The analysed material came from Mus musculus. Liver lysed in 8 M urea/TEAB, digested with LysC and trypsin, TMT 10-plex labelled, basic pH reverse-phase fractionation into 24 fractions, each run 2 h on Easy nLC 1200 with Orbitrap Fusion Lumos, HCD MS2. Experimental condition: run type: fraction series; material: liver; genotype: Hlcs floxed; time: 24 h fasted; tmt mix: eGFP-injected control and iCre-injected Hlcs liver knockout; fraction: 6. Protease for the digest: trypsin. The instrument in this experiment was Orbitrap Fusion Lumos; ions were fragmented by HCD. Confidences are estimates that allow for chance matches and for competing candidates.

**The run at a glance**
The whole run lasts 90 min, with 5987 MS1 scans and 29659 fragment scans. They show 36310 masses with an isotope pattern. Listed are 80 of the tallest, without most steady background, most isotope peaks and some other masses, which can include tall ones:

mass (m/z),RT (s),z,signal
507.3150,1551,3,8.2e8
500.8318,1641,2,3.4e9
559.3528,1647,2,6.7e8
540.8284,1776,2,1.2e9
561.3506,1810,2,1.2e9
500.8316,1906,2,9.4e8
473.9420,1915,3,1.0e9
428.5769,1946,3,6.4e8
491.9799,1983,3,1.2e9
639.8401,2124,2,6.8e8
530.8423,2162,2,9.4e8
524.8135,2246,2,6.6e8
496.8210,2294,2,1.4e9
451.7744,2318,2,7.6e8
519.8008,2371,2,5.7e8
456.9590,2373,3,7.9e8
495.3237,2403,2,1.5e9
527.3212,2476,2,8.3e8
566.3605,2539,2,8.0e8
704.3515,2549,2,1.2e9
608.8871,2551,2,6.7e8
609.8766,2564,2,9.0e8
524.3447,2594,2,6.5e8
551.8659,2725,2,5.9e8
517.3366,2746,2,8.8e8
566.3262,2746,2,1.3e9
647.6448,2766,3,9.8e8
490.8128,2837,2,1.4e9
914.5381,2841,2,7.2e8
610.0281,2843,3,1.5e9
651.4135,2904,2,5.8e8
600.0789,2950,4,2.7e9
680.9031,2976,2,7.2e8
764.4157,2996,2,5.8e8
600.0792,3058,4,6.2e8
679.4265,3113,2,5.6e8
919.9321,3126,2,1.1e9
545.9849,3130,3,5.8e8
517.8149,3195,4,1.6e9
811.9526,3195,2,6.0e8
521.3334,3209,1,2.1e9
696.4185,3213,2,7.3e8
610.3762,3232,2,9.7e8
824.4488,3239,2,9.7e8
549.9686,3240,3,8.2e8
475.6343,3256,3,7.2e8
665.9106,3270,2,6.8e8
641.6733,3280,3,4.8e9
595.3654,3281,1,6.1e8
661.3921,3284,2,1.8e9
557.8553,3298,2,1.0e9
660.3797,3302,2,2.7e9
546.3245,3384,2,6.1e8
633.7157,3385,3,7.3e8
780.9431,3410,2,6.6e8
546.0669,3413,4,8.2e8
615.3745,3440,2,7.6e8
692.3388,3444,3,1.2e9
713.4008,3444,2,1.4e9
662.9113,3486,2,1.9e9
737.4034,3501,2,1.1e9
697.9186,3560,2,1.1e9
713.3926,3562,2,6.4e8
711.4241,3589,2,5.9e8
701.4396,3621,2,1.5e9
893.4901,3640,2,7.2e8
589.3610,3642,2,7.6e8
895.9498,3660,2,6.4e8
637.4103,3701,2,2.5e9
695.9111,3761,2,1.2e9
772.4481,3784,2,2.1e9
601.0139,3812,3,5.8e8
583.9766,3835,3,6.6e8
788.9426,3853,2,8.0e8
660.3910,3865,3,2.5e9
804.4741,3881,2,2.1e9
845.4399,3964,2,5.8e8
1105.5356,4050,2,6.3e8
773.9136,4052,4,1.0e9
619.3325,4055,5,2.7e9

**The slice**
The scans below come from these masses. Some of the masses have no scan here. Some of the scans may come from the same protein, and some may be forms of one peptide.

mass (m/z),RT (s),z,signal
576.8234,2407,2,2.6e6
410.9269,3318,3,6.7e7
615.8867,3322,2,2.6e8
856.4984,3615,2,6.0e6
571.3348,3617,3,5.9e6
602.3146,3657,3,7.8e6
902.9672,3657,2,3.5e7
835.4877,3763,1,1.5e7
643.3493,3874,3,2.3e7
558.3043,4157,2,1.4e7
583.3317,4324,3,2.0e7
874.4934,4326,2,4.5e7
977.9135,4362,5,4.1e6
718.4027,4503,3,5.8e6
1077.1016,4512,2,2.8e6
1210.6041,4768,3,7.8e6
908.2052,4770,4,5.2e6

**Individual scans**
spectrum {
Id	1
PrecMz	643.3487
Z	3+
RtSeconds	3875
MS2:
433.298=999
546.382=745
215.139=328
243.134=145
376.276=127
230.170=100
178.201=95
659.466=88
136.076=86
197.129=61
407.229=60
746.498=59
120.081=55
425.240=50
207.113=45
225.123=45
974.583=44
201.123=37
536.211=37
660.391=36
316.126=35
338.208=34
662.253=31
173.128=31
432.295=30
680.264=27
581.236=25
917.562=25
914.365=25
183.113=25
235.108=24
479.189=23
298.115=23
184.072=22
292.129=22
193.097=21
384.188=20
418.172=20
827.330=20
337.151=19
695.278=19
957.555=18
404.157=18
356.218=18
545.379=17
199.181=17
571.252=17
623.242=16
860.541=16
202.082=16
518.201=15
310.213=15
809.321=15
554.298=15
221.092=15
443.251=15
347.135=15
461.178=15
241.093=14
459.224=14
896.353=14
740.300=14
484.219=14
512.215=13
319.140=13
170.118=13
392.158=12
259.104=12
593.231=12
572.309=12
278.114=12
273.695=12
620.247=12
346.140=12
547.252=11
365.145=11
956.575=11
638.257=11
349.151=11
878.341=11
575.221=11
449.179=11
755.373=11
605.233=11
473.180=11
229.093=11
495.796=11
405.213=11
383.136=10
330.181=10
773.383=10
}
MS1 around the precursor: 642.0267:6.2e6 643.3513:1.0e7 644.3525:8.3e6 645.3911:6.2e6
Fragment ions:
ion	m/z
imm. F	120.081
imm. Y	136.076
int(IS-CO)	173.128
int(IS-H2O)	183.113
int(NS-H2O)	184.072
int(GY-CO)	193.097
int(IS)	201.123
int(NS)	202.082
int(SF-CO)	207.113
a2	215.139
int(GY)	221.092
b2-H2O	225.123
int(GGN)	229.093
tag ion	230.170
int(SF)	235.108
int(GNS-H2O)	241.093
b2	243.134
int(GNS)	259.104
y3++	273.695
int(GYG)	278.114
int(SFG)	292.129
int(GGNS)	316.126
b3-H2O	338.208
int(FGSG)	349.151
b3	356.218
int(GSGY)	365.145
y1	376.276
int(YGGN)	392.158
int(ISFG)	405.213
b4-H2O	425.240
y2	433.298
b4	443.251
y3	546.382
b5-H2O	572.309
y4	659.466
y5	746.498
b8-H2O	773.383
y6	860.541
y7	917.562
y8-H2O	956.575
y8-NH3	957.555
y8	974.583
Plausible peptides: {"EIISFGSGYGGNSLLGK(tmt)": "almost certain, 99%"}
Protein: Phosphoenolpyruvate carboxykinase, cytosolic [GTP] (Pck1, Q9Z2V4)

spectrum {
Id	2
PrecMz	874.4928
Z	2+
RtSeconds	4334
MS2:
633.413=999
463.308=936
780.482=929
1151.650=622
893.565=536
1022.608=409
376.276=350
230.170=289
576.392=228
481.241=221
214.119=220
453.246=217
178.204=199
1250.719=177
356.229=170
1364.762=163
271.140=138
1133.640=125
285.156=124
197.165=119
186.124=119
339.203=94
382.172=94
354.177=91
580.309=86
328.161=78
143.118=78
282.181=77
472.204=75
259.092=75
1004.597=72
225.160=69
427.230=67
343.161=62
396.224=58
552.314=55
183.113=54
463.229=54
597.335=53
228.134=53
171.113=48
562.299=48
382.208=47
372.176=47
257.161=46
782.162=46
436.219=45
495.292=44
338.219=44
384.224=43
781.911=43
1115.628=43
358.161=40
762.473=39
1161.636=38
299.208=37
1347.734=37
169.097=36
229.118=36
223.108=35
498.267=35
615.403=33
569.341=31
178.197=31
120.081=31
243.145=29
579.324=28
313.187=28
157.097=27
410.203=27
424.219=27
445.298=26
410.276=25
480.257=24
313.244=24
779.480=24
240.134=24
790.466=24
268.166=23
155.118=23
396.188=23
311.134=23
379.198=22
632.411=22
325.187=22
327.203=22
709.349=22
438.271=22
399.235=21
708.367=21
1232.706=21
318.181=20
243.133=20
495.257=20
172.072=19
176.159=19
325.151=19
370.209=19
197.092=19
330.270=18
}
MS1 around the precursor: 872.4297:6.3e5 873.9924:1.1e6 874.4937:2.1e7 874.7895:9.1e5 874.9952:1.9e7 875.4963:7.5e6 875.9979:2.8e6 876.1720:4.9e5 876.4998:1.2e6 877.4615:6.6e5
Fragment ions:
ion	m/z
imm. F	120.081
a2	143.118
int(GV)	157.097
b2	171.113
int(VN-CO)	186.124
int(VN)	214.119
b3	228.134
int(VE)	229.118
tag ion	230.170
int(EL)	243.133
a4	257.161
int(EE)	259.092
int(GVN)	271.140
b4	285.156
int(VNV)	313.187
int(LFG)	318.181
int(NVE-H2O)	325.151
int(LGGV)	327.203
int(GGVN)	328.161
int(NVE)	343.161
a5	356.229
int(VEE)	358.161
int(GVNV)	370.209
int(EEL)	372.176
y1	376.276
b5	384.224
y2-H2O	445.298
y2	463.308
int(NVEE)	472.204
b6-H2O	480.257
b6-NH3	481.241
b6	498.267
a7	569.341
y3	576.392
b7-H2O	579.324
b7-NH3	580.309
b7	597.335
y4-H2O	615.403
y4	633.413
b8-H2O	708.367
b8-NH3	709.349
y5-H2O	762.473
y5	780.482
y6	893.565
y7-H2O	1004.597
y7	1022.608
y8-H2O	1133.640
y8	1151.650
y9-H2O	1232.706
y9	1250.719
y10-NH3	1347.734
y10	1364.762
Plausible peptides: {"GLGGVNVEELFGISK(tmt)": "almost certain, 99%"}
Protein: Phosphoenolpyruvate carboxykinase, cytosolic [GTP] (Pck1, Q9Z2V4)

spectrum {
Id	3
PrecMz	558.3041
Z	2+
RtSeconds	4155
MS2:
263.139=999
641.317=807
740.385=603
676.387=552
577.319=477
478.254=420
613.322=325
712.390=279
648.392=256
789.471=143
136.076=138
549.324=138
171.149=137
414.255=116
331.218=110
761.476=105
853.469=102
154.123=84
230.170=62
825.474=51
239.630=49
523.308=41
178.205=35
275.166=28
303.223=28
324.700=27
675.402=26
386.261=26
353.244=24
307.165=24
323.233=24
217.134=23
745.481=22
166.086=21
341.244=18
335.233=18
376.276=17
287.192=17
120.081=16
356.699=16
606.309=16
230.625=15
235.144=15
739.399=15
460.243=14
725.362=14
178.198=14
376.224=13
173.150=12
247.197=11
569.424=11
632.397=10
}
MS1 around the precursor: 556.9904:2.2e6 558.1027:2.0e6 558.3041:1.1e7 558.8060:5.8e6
Fragment ions:
ion	m/z
imm. F	120.081
imm. Y	136.076
y1	166.086
tag ion	230.170
y2	263.139
a1	303.223
b1	331.218
y3	376.224
b2-CH4SO	414.255
b2-H2O	460.243
b2	478.254
b3-CH4SO	577.319
a3	613.322
b3	641.317
b4-CH4SO	676.387
a4	712.390
b4	740.385
b5-CH4SO	789.471
a5	825.474
b5	853.469
Plausible peptides: {"(tmt)-TM(ox)YVIPF": "almost certain, 99%"}
Protein: Phosphoenolpyruvate carboxykinase, cytosolic [GTP] (Pck1, Q9Z2V4)

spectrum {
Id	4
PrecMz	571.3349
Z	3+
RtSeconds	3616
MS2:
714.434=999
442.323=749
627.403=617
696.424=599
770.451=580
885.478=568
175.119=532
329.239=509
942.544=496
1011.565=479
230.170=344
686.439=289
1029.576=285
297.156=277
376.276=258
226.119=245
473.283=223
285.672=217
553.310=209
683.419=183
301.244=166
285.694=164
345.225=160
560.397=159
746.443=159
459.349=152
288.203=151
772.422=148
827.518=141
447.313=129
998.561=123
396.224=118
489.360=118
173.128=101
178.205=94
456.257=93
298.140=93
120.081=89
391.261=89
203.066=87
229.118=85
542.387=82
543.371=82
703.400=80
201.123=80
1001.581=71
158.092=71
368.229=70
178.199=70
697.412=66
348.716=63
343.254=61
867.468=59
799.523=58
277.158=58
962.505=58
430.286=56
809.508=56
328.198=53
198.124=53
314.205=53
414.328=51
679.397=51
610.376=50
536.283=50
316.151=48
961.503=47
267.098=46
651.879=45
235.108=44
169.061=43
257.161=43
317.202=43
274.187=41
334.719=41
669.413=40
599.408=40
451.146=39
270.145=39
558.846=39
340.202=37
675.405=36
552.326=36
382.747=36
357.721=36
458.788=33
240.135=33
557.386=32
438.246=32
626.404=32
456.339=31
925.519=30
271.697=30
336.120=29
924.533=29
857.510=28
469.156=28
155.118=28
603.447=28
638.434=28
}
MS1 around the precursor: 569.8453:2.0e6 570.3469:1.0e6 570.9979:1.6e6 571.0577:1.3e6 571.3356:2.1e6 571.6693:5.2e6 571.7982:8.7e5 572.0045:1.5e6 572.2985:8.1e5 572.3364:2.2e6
Fragment ions:
ion	m/z
y1-NH3	158.092
int(SL-CO)	173.128
y1	175.119
int(PQ-CO)	198.124
int(SL)	201.123
int(DS)	203.066
int(PQ)	226.119
int(LD)	229.118
tag ion	230.170
y2-NH3	257.161
y2	274.187
y5-NH3++	277.158
y5++	285.672
int(PQA)	297.156
int(SLD-H2O)	298.140
a1	301.244
int(SLD)	316.151
y3-NH3	328.198
b1	329.239
y3	345.225
int(PQAV)	396.224
a2	414.328
b2	442.323
y4-NH3	456.257
y4	473.283
a3	542.387
y5-NH3	553.310
a4	599.408
b4-NH3	610.376
b4	627.403
y6	683.419
a5	686.439
b5-H2O	696.424
b5-NH3	697.412
b5	714.434
y7	770.451
a6	799.523
b6-H2O	809.508
b6	827.518
y8-H2O	867.468
y8	885.478
b7-H2O	924.533
b7-NH3	925.519
b7	942.544
y9	998.561
a8	1001.581
b8-H2O	1011.565
b8	1029.576
Plausible peptides: {"(tmt)-VIQGSLDSLPQAVR": "almost certain, 99%"}
Protein: Phosphoenolpyruvate carboxykinase, cytosolic [GTP] (Pck1, Q9Z2V4)

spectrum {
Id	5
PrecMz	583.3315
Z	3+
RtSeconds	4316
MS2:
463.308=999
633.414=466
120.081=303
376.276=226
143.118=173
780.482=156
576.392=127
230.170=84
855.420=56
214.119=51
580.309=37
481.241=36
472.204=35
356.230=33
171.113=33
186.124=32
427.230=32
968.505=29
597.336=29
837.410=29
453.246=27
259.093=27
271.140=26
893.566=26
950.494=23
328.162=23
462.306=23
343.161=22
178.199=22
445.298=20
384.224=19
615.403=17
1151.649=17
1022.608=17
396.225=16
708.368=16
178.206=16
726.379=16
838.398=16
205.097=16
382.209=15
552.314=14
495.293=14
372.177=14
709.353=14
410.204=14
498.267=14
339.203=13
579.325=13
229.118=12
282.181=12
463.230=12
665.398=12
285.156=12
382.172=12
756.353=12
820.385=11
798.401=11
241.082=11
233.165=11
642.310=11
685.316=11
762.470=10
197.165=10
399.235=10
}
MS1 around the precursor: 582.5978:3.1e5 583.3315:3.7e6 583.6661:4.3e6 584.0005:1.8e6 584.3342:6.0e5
Same neutral mass as scan 2, at another charge and at about the same time. Recurring here: that scan's y1, y2, y3, y4, y5, y6, y7 and y8.
Fragment ions:
ion	m/z
imm. F	120.081
a2	143.118
b2	171.113
int(VN-CO)	186.124
int(FG)	205.097
int(VN)	214.119
int(VE)	229.118
tag ion	230.170
int(EE-H2O)	241.082
int(EE)	259.093
int(GVN)	271.140
b4	285.156
int(GGVN)	328.162
int(NVE)	343.161
a5	356.230
int(EEL)	372.177
y1	376.276
b5	384.224
y2-H2O	445.298
y2	463.308
int(NVEE)	472.204
b6-NH3	481.241
b6	498.267
y3	576.392
b7-H2O	579.325
b7-NH3	580.309
b7	597.336
y4-H2O	615.403
y4	633.414
b8-H2O	708.368
b8-NH3	709.353
b8	726.379
y5-H2O	762.470
y5	780.482
b9-H2O	837.410
b9-NH3	838.398
b9	855.420
y6	893.566
b10-H2O	950.494
b10	968.505
y7	1022.608
y8	1151.649
Plausible peptides: {"GLGGVNVEELFGISK(tmt)": "almost certain, 99%"}
Protein: Phosphoenolpyruvate carboxykinase, cytosolic [GTP] (Pck1, Q9Z2V4)

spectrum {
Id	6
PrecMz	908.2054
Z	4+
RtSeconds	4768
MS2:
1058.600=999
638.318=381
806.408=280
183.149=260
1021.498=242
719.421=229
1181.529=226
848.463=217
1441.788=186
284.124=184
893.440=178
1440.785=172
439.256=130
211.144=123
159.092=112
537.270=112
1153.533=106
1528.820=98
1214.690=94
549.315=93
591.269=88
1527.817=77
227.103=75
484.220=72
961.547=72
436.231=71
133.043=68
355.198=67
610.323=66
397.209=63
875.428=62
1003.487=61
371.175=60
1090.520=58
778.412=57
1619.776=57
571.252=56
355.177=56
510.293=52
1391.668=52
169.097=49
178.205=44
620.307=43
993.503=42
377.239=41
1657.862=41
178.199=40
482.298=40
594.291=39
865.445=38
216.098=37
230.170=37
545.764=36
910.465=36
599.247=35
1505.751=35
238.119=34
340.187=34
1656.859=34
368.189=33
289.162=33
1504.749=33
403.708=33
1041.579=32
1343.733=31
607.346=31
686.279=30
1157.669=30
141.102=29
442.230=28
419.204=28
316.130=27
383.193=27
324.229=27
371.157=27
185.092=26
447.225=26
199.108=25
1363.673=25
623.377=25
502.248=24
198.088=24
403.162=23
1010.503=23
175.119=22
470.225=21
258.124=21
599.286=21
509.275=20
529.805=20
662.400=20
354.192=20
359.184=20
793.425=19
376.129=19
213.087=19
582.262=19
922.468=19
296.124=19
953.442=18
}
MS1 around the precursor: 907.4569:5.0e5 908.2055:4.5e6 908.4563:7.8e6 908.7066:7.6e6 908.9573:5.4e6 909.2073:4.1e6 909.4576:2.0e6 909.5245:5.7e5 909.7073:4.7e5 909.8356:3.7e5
Fragment ions:
ion	m/z
imm. C(cam)	133.043
int(PA-CO)	141.102
imm. W	159.092
int(PA)	169.097
y1	175.119
int(PI-CO)	183.149
int(SP)	185.092
int(SQ-H2O)	198.088
int(TP)	199.108
int(PI)	211.144
int(DP)	213.087
int(SQ)	216.098
int(PE)	227.103
tag ion	230.170
int(AW)	258.124
int(DPA)	284.124
y3	289.162
int(WE)	316.130
int(PII)	324.229
int(PIE)	340.187
int(PAW)	355.177
int(SPEG)	371.157
int(C(cam)PI)	371.175
int(SQC(cam))	376.129
b1	377.239
int(PEGV)	383.193
int(IDPA)	397.209
int(WES)	403.162
y4-NH3	419.204
y4	436.231
int(PIID)	439.256
int(PAWE)	484.220
a2	509.275
int(PIEGI)	510.293
y10++	529.805
b2	537.270
y5	549.315
int(PAWES)	571.252
int(PIIDPA)	607.346
a3	610.323
b3-H2O	620.307
int(PIEGII)	623.377
b3	638.318
y6	662.400
y7	719.421
a5	778.412
b5	806.408
y8	848.463
a6	865.445
b6-H2O	875.428
b6	893.440
y9	961.547
a7	993.503
b7-H2O	1003.487
b7	1021.498
y10-NH3	1041.579
y10	1058.600
a8	1153.533
y11	1157.669
b8	1181.529
y12	1214.690
y13	1343.733
a10	1363.673
b10	1391.668
y14	1440.785
y14 isotope	1441.788
b11	1504.749
b11 isotope	1505.751
y15	1527.817
y15 isotope	1528.820
b12	1619.776
y16	1656.859
y16 isotope	1657.862
Plausible peptides: {"(tmt)-FC(cam)TPASQC(cam)PIIDPAWESPEGVPIEGIIFGGR": "almost certain, 99%"}
Protein: Phosphoenolpyruvate carboxykinase, cytosolic [GTP] (Pck1, Q9Z2V4)

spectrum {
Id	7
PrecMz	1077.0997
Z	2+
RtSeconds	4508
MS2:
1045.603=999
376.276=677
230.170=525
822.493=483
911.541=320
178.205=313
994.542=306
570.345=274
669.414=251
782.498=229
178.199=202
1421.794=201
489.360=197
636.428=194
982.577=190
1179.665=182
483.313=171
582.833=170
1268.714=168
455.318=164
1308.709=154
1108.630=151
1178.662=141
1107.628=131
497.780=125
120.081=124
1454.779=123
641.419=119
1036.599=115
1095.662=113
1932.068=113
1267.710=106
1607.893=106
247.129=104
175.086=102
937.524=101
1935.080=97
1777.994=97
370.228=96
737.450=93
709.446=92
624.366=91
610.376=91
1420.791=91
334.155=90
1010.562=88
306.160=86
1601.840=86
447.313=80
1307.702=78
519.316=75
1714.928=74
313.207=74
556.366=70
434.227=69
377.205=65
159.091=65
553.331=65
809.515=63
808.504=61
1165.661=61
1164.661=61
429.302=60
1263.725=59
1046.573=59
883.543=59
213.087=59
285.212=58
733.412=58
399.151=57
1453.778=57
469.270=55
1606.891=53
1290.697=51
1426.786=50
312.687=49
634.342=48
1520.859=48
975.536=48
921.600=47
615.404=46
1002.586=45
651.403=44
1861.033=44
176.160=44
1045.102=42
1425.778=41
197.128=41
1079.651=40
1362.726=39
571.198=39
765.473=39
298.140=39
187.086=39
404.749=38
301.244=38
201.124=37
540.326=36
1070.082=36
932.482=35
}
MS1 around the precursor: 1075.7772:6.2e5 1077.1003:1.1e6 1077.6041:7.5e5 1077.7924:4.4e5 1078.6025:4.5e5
Fragment ions:
ion	m/z
imm. F	120.081
tag ion	230.170
b2-CH4SO	370.228
y1	376.276
b1	377.205
b2	434.227
b3-CH4SO	483.313
y2	489.360
a3	519.316
b4-CH4SO	570.345
b4	634.342
y3	636.428
b5-CH4SO	669.414
b5	733.412
y4	765.473
b6-CH4SO	782.498
y5	822.493
b7-CH4SO	911.541
y6	937.524
b7	975.536
b8-CH4SO	982.577
y7	994.542
parent-CH4SO++	1045.102
b8	1046.573
b9-CH4SO	1095.662
y8	1107.628
y8 isotope	1108.630
y9	1178.662
y9 isotope	1179.665
b11-CH4SO	1267.710
y10	1307.702
y11	1420.791
b13-CH4SO	1453.778
y13	1606.891
Plausible peptides: {"(tmt)-M(ox)GISVLEALGDGEFIK(tmt)": "almost certain, 99%"}
Protein: Phosphoenolpyruvate carboxykinase, cytosolic [GTP] (Pck1, Q9Z2V4)

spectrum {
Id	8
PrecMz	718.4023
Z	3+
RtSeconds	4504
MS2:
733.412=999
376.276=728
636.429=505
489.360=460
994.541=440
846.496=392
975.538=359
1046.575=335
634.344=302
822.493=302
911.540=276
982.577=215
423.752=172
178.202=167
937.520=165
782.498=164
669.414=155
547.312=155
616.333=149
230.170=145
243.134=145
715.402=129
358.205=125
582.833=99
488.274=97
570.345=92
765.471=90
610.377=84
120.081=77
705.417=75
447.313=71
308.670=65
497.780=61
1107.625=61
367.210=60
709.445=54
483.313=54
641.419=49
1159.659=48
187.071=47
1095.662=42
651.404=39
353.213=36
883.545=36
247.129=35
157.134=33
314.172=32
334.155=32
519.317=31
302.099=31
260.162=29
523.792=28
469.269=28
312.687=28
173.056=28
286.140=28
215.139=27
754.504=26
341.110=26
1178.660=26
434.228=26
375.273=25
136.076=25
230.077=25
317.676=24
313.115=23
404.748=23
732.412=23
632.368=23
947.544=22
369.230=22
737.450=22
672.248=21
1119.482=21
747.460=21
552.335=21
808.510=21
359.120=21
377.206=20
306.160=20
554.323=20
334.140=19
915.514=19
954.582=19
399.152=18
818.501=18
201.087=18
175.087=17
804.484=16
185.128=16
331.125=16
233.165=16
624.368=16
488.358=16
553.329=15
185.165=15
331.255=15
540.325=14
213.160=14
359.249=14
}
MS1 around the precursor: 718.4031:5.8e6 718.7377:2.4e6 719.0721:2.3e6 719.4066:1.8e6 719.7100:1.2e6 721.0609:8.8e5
Same neutral mass as scan 7, in a different charge state and at about the same time. Recurring here: scan 7's y2, y3, y4, y5, y6, y7, y8 and y9.
Fragment ions:
ion	m/z
imm. F	120.081
int(AL-CO)	157.134
int(GD)	173.056
int(AL)	185.128
int(VL-CO)	185.165
int(GE)	187.071
int(EA)	201.087
int(VL)	213.160
int(LE-CO)	215.139
int(GDG)	230.077
tag ion	230.170
int(LE)	243.134
int(LGD)	286.140
int(DGE)	302.099
int(LEA)	314.172
int(GEF)	334.140
int(GDGE)	359.120
y1-NH3	359.249
y1	376.276
b1	377.206
b2	434.228
b3-CH4SO	483.313
y2	489.360
a3	519.317
b3	547.312
b4-CH4SO	570.345
b4-H2O	616.333
b4	634.344
y3	636.429
b5-CH4SO	669.414
a5	705.417
b5-H2O	715.402
b5	733.412
y4-H2O	747.460
y4	765.471
b6-CH4SO	782.498
y5-H2O	804.484
a6	818.501
y5	822.493
b6	846.496
b7-CH4SO	911.540
y6	937.520
a7	947.544
b7	975.538
b8-CH4SO	982.577
y7	994.541
b8	1046.575
b9-CH4SO	1095.662
y8	1107.625
b9	1159.659
y9	1178.660
Plausible peptides: {"(tmt)-M(ox)GISVLEALGDGEFIK(tmt)": "almost certain, 99%"}
Protein: Phosphoenolpyruvate carboxykinase, cytosolic [GTP] (Pck1, Q9Z2V4)

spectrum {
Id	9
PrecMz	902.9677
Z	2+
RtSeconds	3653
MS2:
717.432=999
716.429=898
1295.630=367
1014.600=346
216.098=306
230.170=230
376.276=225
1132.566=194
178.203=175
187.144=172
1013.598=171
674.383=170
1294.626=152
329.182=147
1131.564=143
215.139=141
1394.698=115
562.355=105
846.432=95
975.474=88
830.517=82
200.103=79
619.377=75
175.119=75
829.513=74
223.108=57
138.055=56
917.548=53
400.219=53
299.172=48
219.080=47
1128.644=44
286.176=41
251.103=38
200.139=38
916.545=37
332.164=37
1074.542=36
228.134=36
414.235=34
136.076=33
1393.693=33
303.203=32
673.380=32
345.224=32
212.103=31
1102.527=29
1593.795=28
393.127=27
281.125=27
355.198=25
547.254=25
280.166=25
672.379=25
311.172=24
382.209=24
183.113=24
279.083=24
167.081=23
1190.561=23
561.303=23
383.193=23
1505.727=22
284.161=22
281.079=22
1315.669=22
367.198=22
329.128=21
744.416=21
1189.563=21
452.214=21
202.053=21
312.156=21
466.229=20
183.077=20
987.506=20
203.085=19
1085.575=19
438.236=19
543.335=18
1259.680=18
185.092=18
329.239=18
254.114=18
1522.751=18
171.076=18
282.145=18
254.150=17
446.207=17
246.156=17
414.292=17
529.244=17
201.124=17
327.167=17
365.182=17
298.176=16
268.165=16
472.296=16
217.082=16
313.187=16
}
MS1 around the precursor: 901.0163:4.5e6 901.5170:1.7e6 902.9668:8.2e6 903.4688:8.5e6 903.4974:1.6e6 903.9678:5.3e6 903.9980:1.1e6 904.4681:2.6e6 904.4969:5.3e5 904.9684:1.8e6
Fragment ions:
ion	m/z
b2	216.098
tag ion	230.170
int(LPG)	268.165
int(PSL-H2O)	280.166
int(PSL)	298.176
int(NLA)	299.172
b3-H2O	311.172
b3-NH3	312.156
b3	329.182
int(LAM(ox))	332.164
int(SLPG)	355.198
y1	376.276
b4-H2O	382.209
b4-NH3	383.193
int(M(ox)MN)	393.127
b4	400.219
int(NLAM(ox))	446.207
b5-H2O	529.244
b5	547.254
y2	562.355
y3	619.377
y4	716.429
y5	829.513
y6	916.545
y7	1013.598
Plausible peptides: {"TNLAM(ox)MNPSLPGWK(tmt)": "almost certain, 98%"}
Protein: Phosphoenolpyruvate carboxykinase, cytosolic [GTP] (Pck1, Q9Z2V4)

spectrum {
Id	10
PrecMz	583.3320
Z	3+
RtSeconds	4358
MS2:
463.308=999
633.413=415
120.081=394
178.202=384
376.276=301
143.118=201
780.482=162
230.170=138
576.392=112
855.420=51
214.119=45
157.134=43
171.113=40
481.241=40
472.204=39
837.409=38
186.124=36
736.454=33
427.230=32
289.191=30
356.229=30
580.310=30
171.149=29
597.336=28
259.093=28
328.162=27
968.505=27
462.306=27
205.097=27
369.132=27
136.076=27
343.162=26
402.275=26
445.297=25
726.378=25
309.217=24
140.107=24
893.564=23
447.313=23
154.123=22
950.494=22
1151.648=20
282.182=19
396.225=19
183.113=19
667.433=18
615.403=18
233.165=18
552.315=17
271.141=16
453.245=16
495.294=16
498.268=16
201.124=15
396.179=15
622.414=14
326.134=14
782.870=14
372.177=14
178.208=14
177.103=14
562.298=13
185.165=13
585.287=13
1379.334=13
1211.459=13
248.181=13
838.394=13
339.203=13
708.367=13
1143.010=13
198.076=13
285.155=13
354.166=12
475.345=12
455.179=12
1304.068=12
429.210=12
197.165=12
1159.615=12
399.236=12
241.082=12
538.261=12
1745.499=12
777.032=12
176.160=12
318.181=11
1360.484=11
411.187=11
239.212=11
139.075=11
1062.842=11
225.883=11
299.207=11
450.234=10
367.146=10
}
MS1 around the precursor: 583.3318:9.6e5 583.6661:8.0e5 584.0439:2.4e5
The same precursor as scan 5. The peaks in common include that scan's b10, y1, y2, y3, y4, y5, y6 and y8.
Fragment ions:
ion	m/z
imm. F	120.081
a2	143.118
b2	171.113
int(FG-CO)	177.103
int(IS-H2O)	183.113
int(VN-CO)	186.124
int(IS)	201.124
int(FG)	205.097
int(VN)	214.119
tag ion	230.170
int(EE-H2O)	241.082
int(EE)	259.093
int(GVN)	271.141
b4	285.155
int(LFG)	318.181
int(GGVN)	328.162
int(NVE)	343.162
int(EEL-H2O)	354.166
int(EEL)	372.177
y1	376.276
y2-H2O	445.297
y2	463.308
int(NVEE)	472.204
b6-NH3	481.241
b6	498.268
y3	576.392
b7-NH3	580.310
b7	597.336
y4-H2O	615.403
y4	633.413
b8-H2O	708.367
b8	726.378
y5	780.482
b9-H2O	837.409
b9-NH3	838.394
b9	855.420
y6	893.564
b10-H2O	950.494
b10	968.505
y8	1151.648
Plausible peptides: {"GLGGVNVEELFGISK(tmt)": "almost certain, 99%"}
Protein: Phosphoenolpyruvate carboxykinase, cytosolic [GTP] (Pck1, Q9Z2V4)

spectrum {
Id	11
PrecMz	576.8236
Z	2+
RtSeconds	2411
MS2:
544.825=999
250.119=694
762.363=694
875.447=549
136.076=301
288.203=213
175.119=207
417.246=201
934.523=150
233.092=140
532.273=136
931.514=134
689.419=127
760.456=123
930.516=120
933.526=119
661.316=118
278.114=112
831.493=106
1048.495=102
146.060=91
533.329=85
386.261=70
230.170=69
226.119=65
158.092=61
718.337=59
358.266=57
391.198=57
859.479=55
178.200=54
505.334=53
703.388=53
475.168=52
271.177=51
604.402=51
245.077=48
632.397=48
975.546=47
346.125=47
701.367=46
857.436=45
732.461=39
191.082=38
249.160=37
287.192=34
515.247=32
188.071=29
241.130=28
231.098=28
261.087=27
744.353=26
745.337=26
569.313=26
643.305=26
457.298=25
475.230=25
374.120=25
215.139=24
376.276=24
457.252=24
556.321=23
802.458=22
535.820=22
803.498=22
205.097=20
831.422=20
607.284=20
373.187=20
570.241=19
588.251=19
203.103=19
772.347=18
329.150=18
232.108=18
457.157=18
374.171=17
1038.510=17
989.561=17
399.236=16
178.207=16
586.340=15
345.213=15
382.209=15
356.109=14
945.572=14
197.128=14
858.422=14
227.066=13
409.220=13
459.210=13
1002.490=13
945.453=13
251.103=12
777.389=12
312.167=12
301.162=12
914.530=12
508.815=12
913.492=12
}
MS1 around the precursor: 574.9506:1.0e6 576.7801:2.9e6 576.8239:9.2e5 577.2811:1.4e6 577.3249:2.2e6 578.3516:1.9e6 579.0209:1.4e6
Fragment ions:
ion	m/z
y1-NH3	158.092
y1	175.119
tag ion	230.170
b1	287.192
a2	358.266
b2	386.261
y5-CH4SO	457.252
a3	505.334
b3	533.329
parent-CH4SO++	544.825
y6-CH4SO	556.321
a4	604.402
b4	632.397
b5	689.419
y7-CH4SO	703.388
a6	732.461
b6	760.456
y8-CH4SO	802.458
a7	803.498
b7	831.493
b8-CH4SO	914.530
Plausible peptides: {"(tmt)-GVFVGAAM(ox)R": "highly likely, 90%"}
Protein: Phosphoenolpyruvate carboxykinase, cytosolic [GTP] (Pck1, Q9Z2V4)

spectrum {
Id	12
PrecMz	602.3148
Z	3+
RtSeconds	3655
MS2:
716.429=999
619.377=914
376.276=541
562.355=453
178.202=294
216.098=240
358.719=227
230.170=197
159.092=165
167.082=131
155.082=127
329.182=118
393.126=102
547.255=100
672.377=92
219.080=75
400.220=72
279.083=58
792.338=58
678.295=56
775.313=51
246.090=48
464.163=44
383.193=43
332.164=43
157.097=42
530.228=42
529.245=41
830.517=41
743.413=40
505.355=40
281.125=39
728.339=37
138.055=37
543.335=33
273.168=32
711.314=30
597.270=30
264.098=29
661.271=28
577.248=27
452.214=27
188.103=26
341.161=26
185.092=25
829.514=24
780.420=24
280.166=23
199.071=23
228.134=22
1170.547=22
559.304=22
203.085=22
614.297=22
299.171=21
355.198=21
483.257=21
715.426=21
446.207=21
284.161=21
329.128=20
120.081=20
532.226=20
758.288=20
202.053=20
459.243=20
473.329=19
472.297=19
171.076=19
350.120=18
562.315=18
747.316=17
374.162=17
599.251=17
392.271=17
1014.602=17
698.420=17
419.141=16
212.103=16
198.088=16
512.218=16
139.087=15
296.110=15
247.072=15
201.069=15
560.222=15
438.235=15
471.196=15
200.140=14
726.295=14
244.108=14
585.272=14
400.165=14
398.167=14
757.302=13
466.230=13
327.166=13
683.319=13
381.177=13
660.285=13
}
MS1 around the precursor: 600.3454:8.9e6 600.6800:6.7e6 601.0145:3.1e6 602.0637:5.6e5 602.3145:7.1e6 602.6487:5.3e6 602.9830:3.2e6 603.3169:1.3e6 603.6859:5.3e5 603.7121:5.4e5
The same neutral mass as scan 9, in a different charge state and at about the same time. Recurring here: scan 9's b3, b4, b5, y1, y2, y3, y4 and y5.
Fragment ions:
ion	m/z
int(PG)	155.082
int(PS-CO)	157.097
imm. W	159.092
int(PS-H2O)	167.082
int(PS)	185.092
a2	188.103
b2-H2O	198.088
b2-NH3	199.071
int(NL-CO)	200.140
int(NP)	212.103
b2	216.098
int(AM(ox))	219.080
int(NL)	228.134
tag ion	230.170
int(GW)	244.108
int(MN)	246.090
y2-NH3++	273.168
int(M(ox)M)	279.083
int(NLA)	299.171
b3	329.182
int(LAM(ox))	332.164
int(PGW)	341.161
int(AM(ox)M)	350.120
int(SLPG)	355.198
y4++	358.719
y1	376.276
b4-NH3	383.193
int(M(ox)MN)	393.126
b4	400.220
int(NLAM(ox))	446.207
int(AM(ox)MN)	464.163
b5-CH4SO	483.257
b5-H2O	529.245
b5-NH3	530.228
b5	547.255
y2	562.355
b6-CH4SO	614.297
y3	619.377
b6-H2O	660.285
b6-NH3	661.271
b6	678.295
y4-H2O	698.420
y4	716.429
b7-CH4SO	728.339
b7-NH3	775.313
b7	792.338
y5	829.514
Plausible peptides: {"TNLAM(ox)MNPSLPGWK(tmt)": "almost certain, 99%"}
Protein: Phosphoenolpyruvate carboxykinase, cytosolic [GTP] (Pck1, Q9Z2V4)

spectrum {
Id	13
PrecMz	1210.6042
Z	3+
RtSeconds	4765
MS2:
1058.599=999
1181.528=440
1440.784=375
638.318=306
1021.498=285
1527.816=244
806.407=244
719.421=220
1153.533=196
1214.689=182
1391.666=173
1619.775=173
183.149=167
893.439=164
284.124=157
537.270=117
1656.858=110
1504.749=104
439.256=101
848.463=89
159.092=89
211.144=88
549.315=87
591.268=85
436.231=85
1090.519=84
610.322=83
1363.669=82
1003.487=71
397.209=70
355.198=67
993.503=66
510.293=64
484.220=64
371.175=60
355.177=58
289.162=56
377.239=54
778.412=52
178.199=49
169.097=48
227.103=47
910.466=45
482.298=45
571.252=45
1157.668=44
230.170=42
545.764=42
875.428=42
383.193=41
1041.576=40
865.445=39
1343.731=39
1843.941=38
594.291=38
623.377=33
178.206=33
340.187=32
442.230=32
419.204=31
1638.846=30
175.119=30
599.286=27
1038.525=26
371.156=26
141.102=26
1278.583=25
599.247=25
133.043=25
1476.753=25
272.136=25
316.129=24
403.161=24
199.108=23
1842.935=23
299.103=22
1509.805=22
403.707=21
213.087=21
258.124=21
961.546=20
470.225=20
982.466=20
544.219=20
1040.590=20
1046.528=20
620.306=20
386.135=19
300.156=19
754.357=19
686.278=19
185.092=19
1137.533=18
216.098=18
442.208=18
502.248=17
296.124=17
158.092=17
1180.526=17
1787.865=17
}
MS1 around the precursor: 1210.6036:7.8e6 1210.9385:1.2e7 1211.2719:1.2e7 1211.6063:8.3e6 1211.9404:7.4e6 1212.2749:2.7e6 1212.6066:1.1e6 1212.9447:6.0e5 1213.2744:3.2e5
The same neutral mass as scan 6, in a different charge state and at about the same time. The peaks in common include that scan's y9, y10, y11, y12, y13, y14, y15 and y16.
Fragment ions:
ion	m/z
imm. C(cam)	133.043
int(PA-CO)	141.102
y1-NH3	158.092
imm. W	159.092
int(PA)	169.097
y1	175.119
int(PI-CO)	183.149
int(SP)	185.092
int(TP)	199.108
int(PI)	211.144
int(DP)	213.087
int(SQ)	216.098
int(PE)	227.103
tag ion	230.170
int(AW)	258.124
y3-NH3	272.136
int(DPA)	284.124
y3	289.162
int(IEG)	300.156
int(WE)	316.129
int(PIE)	340.187
int(PAW)	355.177
int(SPEG)	371.156
int(C(cam)PI)	371.175
b1	377.239
int(PEGV)	383.193
int(IDPA)	397.209
int(WES)	403.161
y4-NH3	419.204
y4	436.231
int(PIID)	439.256
int(PAWE)	484.220
int(PIEGI)	510.293
b2	537.270
int(PASQC(cam))	544.219
y5	549.315
int(PAWES)	571.252
a3	610.322
b3-H2O	620.306
int(PIEGII)	623.377
b3	638.318
y7	719.421
a5	778.412
b5	806.407
y8	848.463
a6	865.445
b6-H2O	875.428
b6	893.439
y9	961.546
a7	993.503
b7-H2O	1003.487
b7	1021.498
y10-H2O	1040.590
y10-NH3	1041.576
y10	1058.599
a8	1153.533
y11	1157.668
b8	1181.528
y12	1214.689
b9	1278.583
y13	1343.731
a10	1363.669
b10	1391.666
y14	1440.784
a11	1476.753
b11	1504.749
y15-H2O	1509.805
y15	1527.816
b12	1619.775
y16-H2O	1638.846
y16	1656.858
b14	1787.865
y17	1842.935
y17 isotope	1843.941
Plausible peptides: {"(tmt)-FC(cam)TPASQC(cam)PIIDPAWESPEGVPIEGIIFGGR": "almost certain, 99%"}
Protein: Phosphoenolpyruvate carboxykinase, cytosolic [GTP] (Pck1, Q9Z2V4)

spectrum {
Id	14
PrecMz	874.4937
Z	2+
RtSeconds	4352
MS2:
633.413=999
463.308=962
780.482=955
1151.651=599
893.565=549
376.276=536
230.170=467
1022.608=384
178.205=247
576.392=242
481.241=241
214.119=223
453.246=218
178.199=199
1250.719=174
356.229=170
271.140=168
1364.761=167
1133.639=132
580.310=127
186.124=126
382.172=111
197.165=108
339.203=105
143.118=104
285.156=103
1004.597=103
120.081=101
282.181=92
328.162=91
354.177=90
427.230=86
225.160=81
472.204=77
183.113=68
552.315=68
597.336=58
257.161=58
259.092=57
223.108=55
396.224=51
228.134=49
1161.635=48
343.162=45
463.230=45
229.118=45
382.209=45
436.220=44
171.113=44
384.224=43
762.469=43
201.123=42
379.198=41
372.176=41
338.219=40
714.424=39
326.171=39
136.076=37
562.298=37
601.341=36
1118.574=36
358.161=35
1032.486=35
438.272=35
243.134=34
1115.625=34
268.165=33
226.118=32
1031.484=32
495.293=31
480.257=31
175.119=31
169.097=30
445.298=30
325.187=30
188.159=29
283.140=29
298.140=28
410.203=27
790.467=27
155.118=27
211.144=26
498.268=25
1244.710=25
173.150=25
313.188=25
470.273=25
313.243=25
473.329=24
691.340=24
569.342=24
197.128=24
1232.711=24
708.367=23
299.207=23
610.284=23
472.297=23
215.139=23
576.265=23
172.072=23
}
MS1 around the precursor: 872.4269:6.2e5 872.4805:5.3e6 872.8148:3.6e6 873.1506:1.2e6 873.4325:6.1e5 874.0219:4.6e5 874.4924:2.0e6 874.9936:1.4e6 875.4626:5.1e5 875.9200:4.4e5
The same neutral mass as scan 5, in a different charge state. The peaks in common include that scan's y1, y2, y3, y4, y5, y6, y7 and y8.
Fragment ions:
ion	m/z
imm. F	120.081
a2	143.118
b2	171.113
int(IS-H2O)	183.113
int(VN-CO)	186.124
int(IS)	201.123
int(VN)	214.119
int(EL-CO)	215.139
b3	228.134
int(VE)	229.118
tag ion	230.170
int(EL)	243.134
a4	257.161
int(EE)	259.092
int(GVN)	271.140
b4	285.156
int(VNV)	313.188
int(GGVN)	328.162
int(NVE)	343.162
a5	356.229
int(VEE)	358.161
int(EEL)	372.176
y1	376.276
b5	384.224
y2-H2O	445.298
y2	463.308
a6	470.273
int(NVEE)	472.204
b6-H2O	480.257
b6-NH3	481.241
b6	498.268
a7	569.342
y3	576.392
b7-NH3	580.310
b7	597.336
y4	633.413
b8-H2O	708.367
y5-H2O	762.469
y5	780.482
y6	893.565
y7-H2O	1004.597
y7	1022.608
y8-H2O	1133.639
y8	1151.651
y9-H2O	1232.711
y9	1250.719
y10	1364.761
Plausible peptides: {"GLGGVNVEELFGISK(tmt)": "almost certain, 99%"}
Protein: Phosphoenolpyruvate carboxykinase, cytosolic [GTP] (Pck1, Q9Z2V4)

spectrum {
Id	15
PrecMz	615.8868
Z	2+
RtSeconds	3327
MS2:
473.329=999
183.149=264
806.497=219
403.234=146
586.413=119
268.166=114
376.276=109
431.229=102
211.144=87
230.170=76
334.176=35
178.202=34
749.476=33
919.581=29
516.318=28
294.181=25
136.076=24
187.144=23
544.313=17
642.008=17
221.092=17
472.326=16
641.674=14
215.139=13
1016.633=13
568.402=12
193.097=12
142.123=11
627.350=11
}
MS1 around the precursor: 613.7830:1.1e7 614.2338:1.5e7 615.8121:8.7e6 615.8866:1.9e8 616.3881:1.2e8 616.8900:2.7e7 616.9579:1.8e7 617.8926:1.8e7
Fragment ions:
ion	m/z
imm. Y	136.076
int(PI-CO)	183.149
a2	187.144
int(GY-CO)	193.097
int(PI)	211.144
b2	215.139
int(GY)	221.092
tag ion	230.170
int(PIG)	268.166
b3-H2O	294.181
int(IGY)	334.176
y1	376.276
int(PIGY)	431.229
y2	473.329
int(PIGYI)	544.313
y3-H2O	568.402
y3	586.413
b6-H2O	627.350
y4	749.476
y5	806.497
y6	919.581
y7	1016.633
Plausible peptides: {"LTPIGYIPK(tmt)": "almost certain, 99%"}
Protein: Phosphoenolpyruvate carboxykinase, cytosolic [GTP] (Pck1, Q9Z2V4)

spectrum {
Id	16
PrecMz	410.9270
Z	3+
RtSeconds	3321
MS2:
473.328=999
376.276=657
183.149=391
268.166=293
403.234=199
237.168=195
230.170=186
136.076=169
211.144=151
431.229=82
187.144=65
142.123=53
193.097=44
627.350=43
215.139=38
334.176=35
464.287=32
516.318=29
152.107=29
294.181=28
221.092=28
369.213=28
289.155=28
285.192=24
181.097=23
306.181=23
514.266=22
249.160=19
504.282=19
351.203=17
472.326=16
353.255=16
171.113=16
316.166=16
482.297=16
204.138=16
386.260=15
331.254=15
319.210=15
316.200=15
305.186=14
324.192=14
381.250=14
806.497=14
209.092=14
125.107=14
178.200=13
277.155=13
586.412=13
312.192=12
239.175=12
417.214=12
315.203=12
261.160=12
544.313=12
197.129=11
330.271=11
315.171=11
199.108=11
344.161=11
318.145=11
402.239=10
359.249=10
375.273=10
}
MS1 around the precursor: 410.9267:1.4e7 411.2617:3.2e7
The same neutral mass as scan 15, in a different charge state and at about the same time. The peaks in common include scan 15's b2, y1, y2, y3 and y5.
Fragment ions:
ion	m/z
imm. Y	136.076
int(IG)	171.113
int(TP-H2O)	181.097
int(PI-CO)	183.149
a2	187.144
int(GY-CO)	193.097
b2-H2O	197.129
int(TP)	199.108
int(PI)	211.144
b2	215.139
int(GY)	221.092
tag ion	230.170
y2++	237.168
int(YI-CO)	249.160
int(PIG)	268.166
int(YI)	277.155
b3-H2O	294.181
b3	312.192
int(IGY)	334.176
y1-NH3	359.249
int(TPIG)	369.213
y1	376.276
int(PIGY)	431.229
b5-H2O	464.287
y2	473.328
b5	482.297
int(PIGYI)	544.313
y3	586.412
b6-H2O	627.350
y5	806.497
Plausible peptides: {"LTPIGYIPK(tmt)": "almost certain, 99%"}
Protein: Phosphoenolpyruvate carboxykinase, cytosolic [GTP] (Pck1, Q9Z2V4)

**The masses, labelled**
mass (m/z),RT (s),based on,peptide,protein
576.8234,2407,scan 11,(tmt)-GVFVGAAM(ox)R,Pck1
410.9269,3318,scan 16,LTPIGYIPK(tmt),Pck1
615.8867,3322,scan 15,LTPIGYIPK(tmt),Pck1
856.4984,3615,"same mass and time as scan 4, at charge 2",(tmt)-VIQGSLDSLPQAVR,Pck1
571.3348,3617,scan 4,(tmt)-VIQGSLDSLPQAVR,Pck1
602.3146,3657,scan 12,TNLAM(ox)MNPSLPGWK(tmt),Pck1
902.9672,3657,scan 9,TNLAM(ox)MNPSLPGWK(tmt),Pck1
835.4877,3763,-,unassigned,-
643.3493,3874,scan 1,EIISFGSGYGGNSLLGK(tmt),Pck1
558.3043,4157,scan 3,(tmt)-TM(ox)YVIPF,Pck1
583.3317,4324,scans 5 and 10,GLGGVNVEELFGISK(tmt),Pck1
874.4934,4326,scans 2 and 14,GLGGVNVEELFGISK(tmt),Pck1
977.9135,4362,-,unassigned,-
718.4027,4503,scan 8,(tmt)-M(ox)GISVLEALGDGEFIK(tmt),Pck1
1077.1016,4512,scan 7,(tmt)-M(ox)GISVLEALGDGEFIK(tmt),Pck1
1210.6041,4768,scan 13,(tmt)-FC(cam)TPASQC(cam)PIIDPAWESPEGVPIEGIIFGGR,Pck1
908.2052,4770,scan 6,(tmt)-FC(cam)TPASQC(cam)PIIDPAWESPEGVPIEGIIFGGR,Pck1

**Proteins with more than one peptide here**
- Scans 1, 2, 3, 4, 5, 6, 7, 8, 9, 10, 11, 12, 13, 14, 15 and 16: 9 peptides of Phosphoenolpyruvate carboxykinase, cytosolic [GTP] (Pck1, Q9Z2V4). These scans cover residues 15-28, 138-144, 176-191, 227-243, 291-304, 406-436, 453-461, 552-560 and 568-582 of its 622 residues.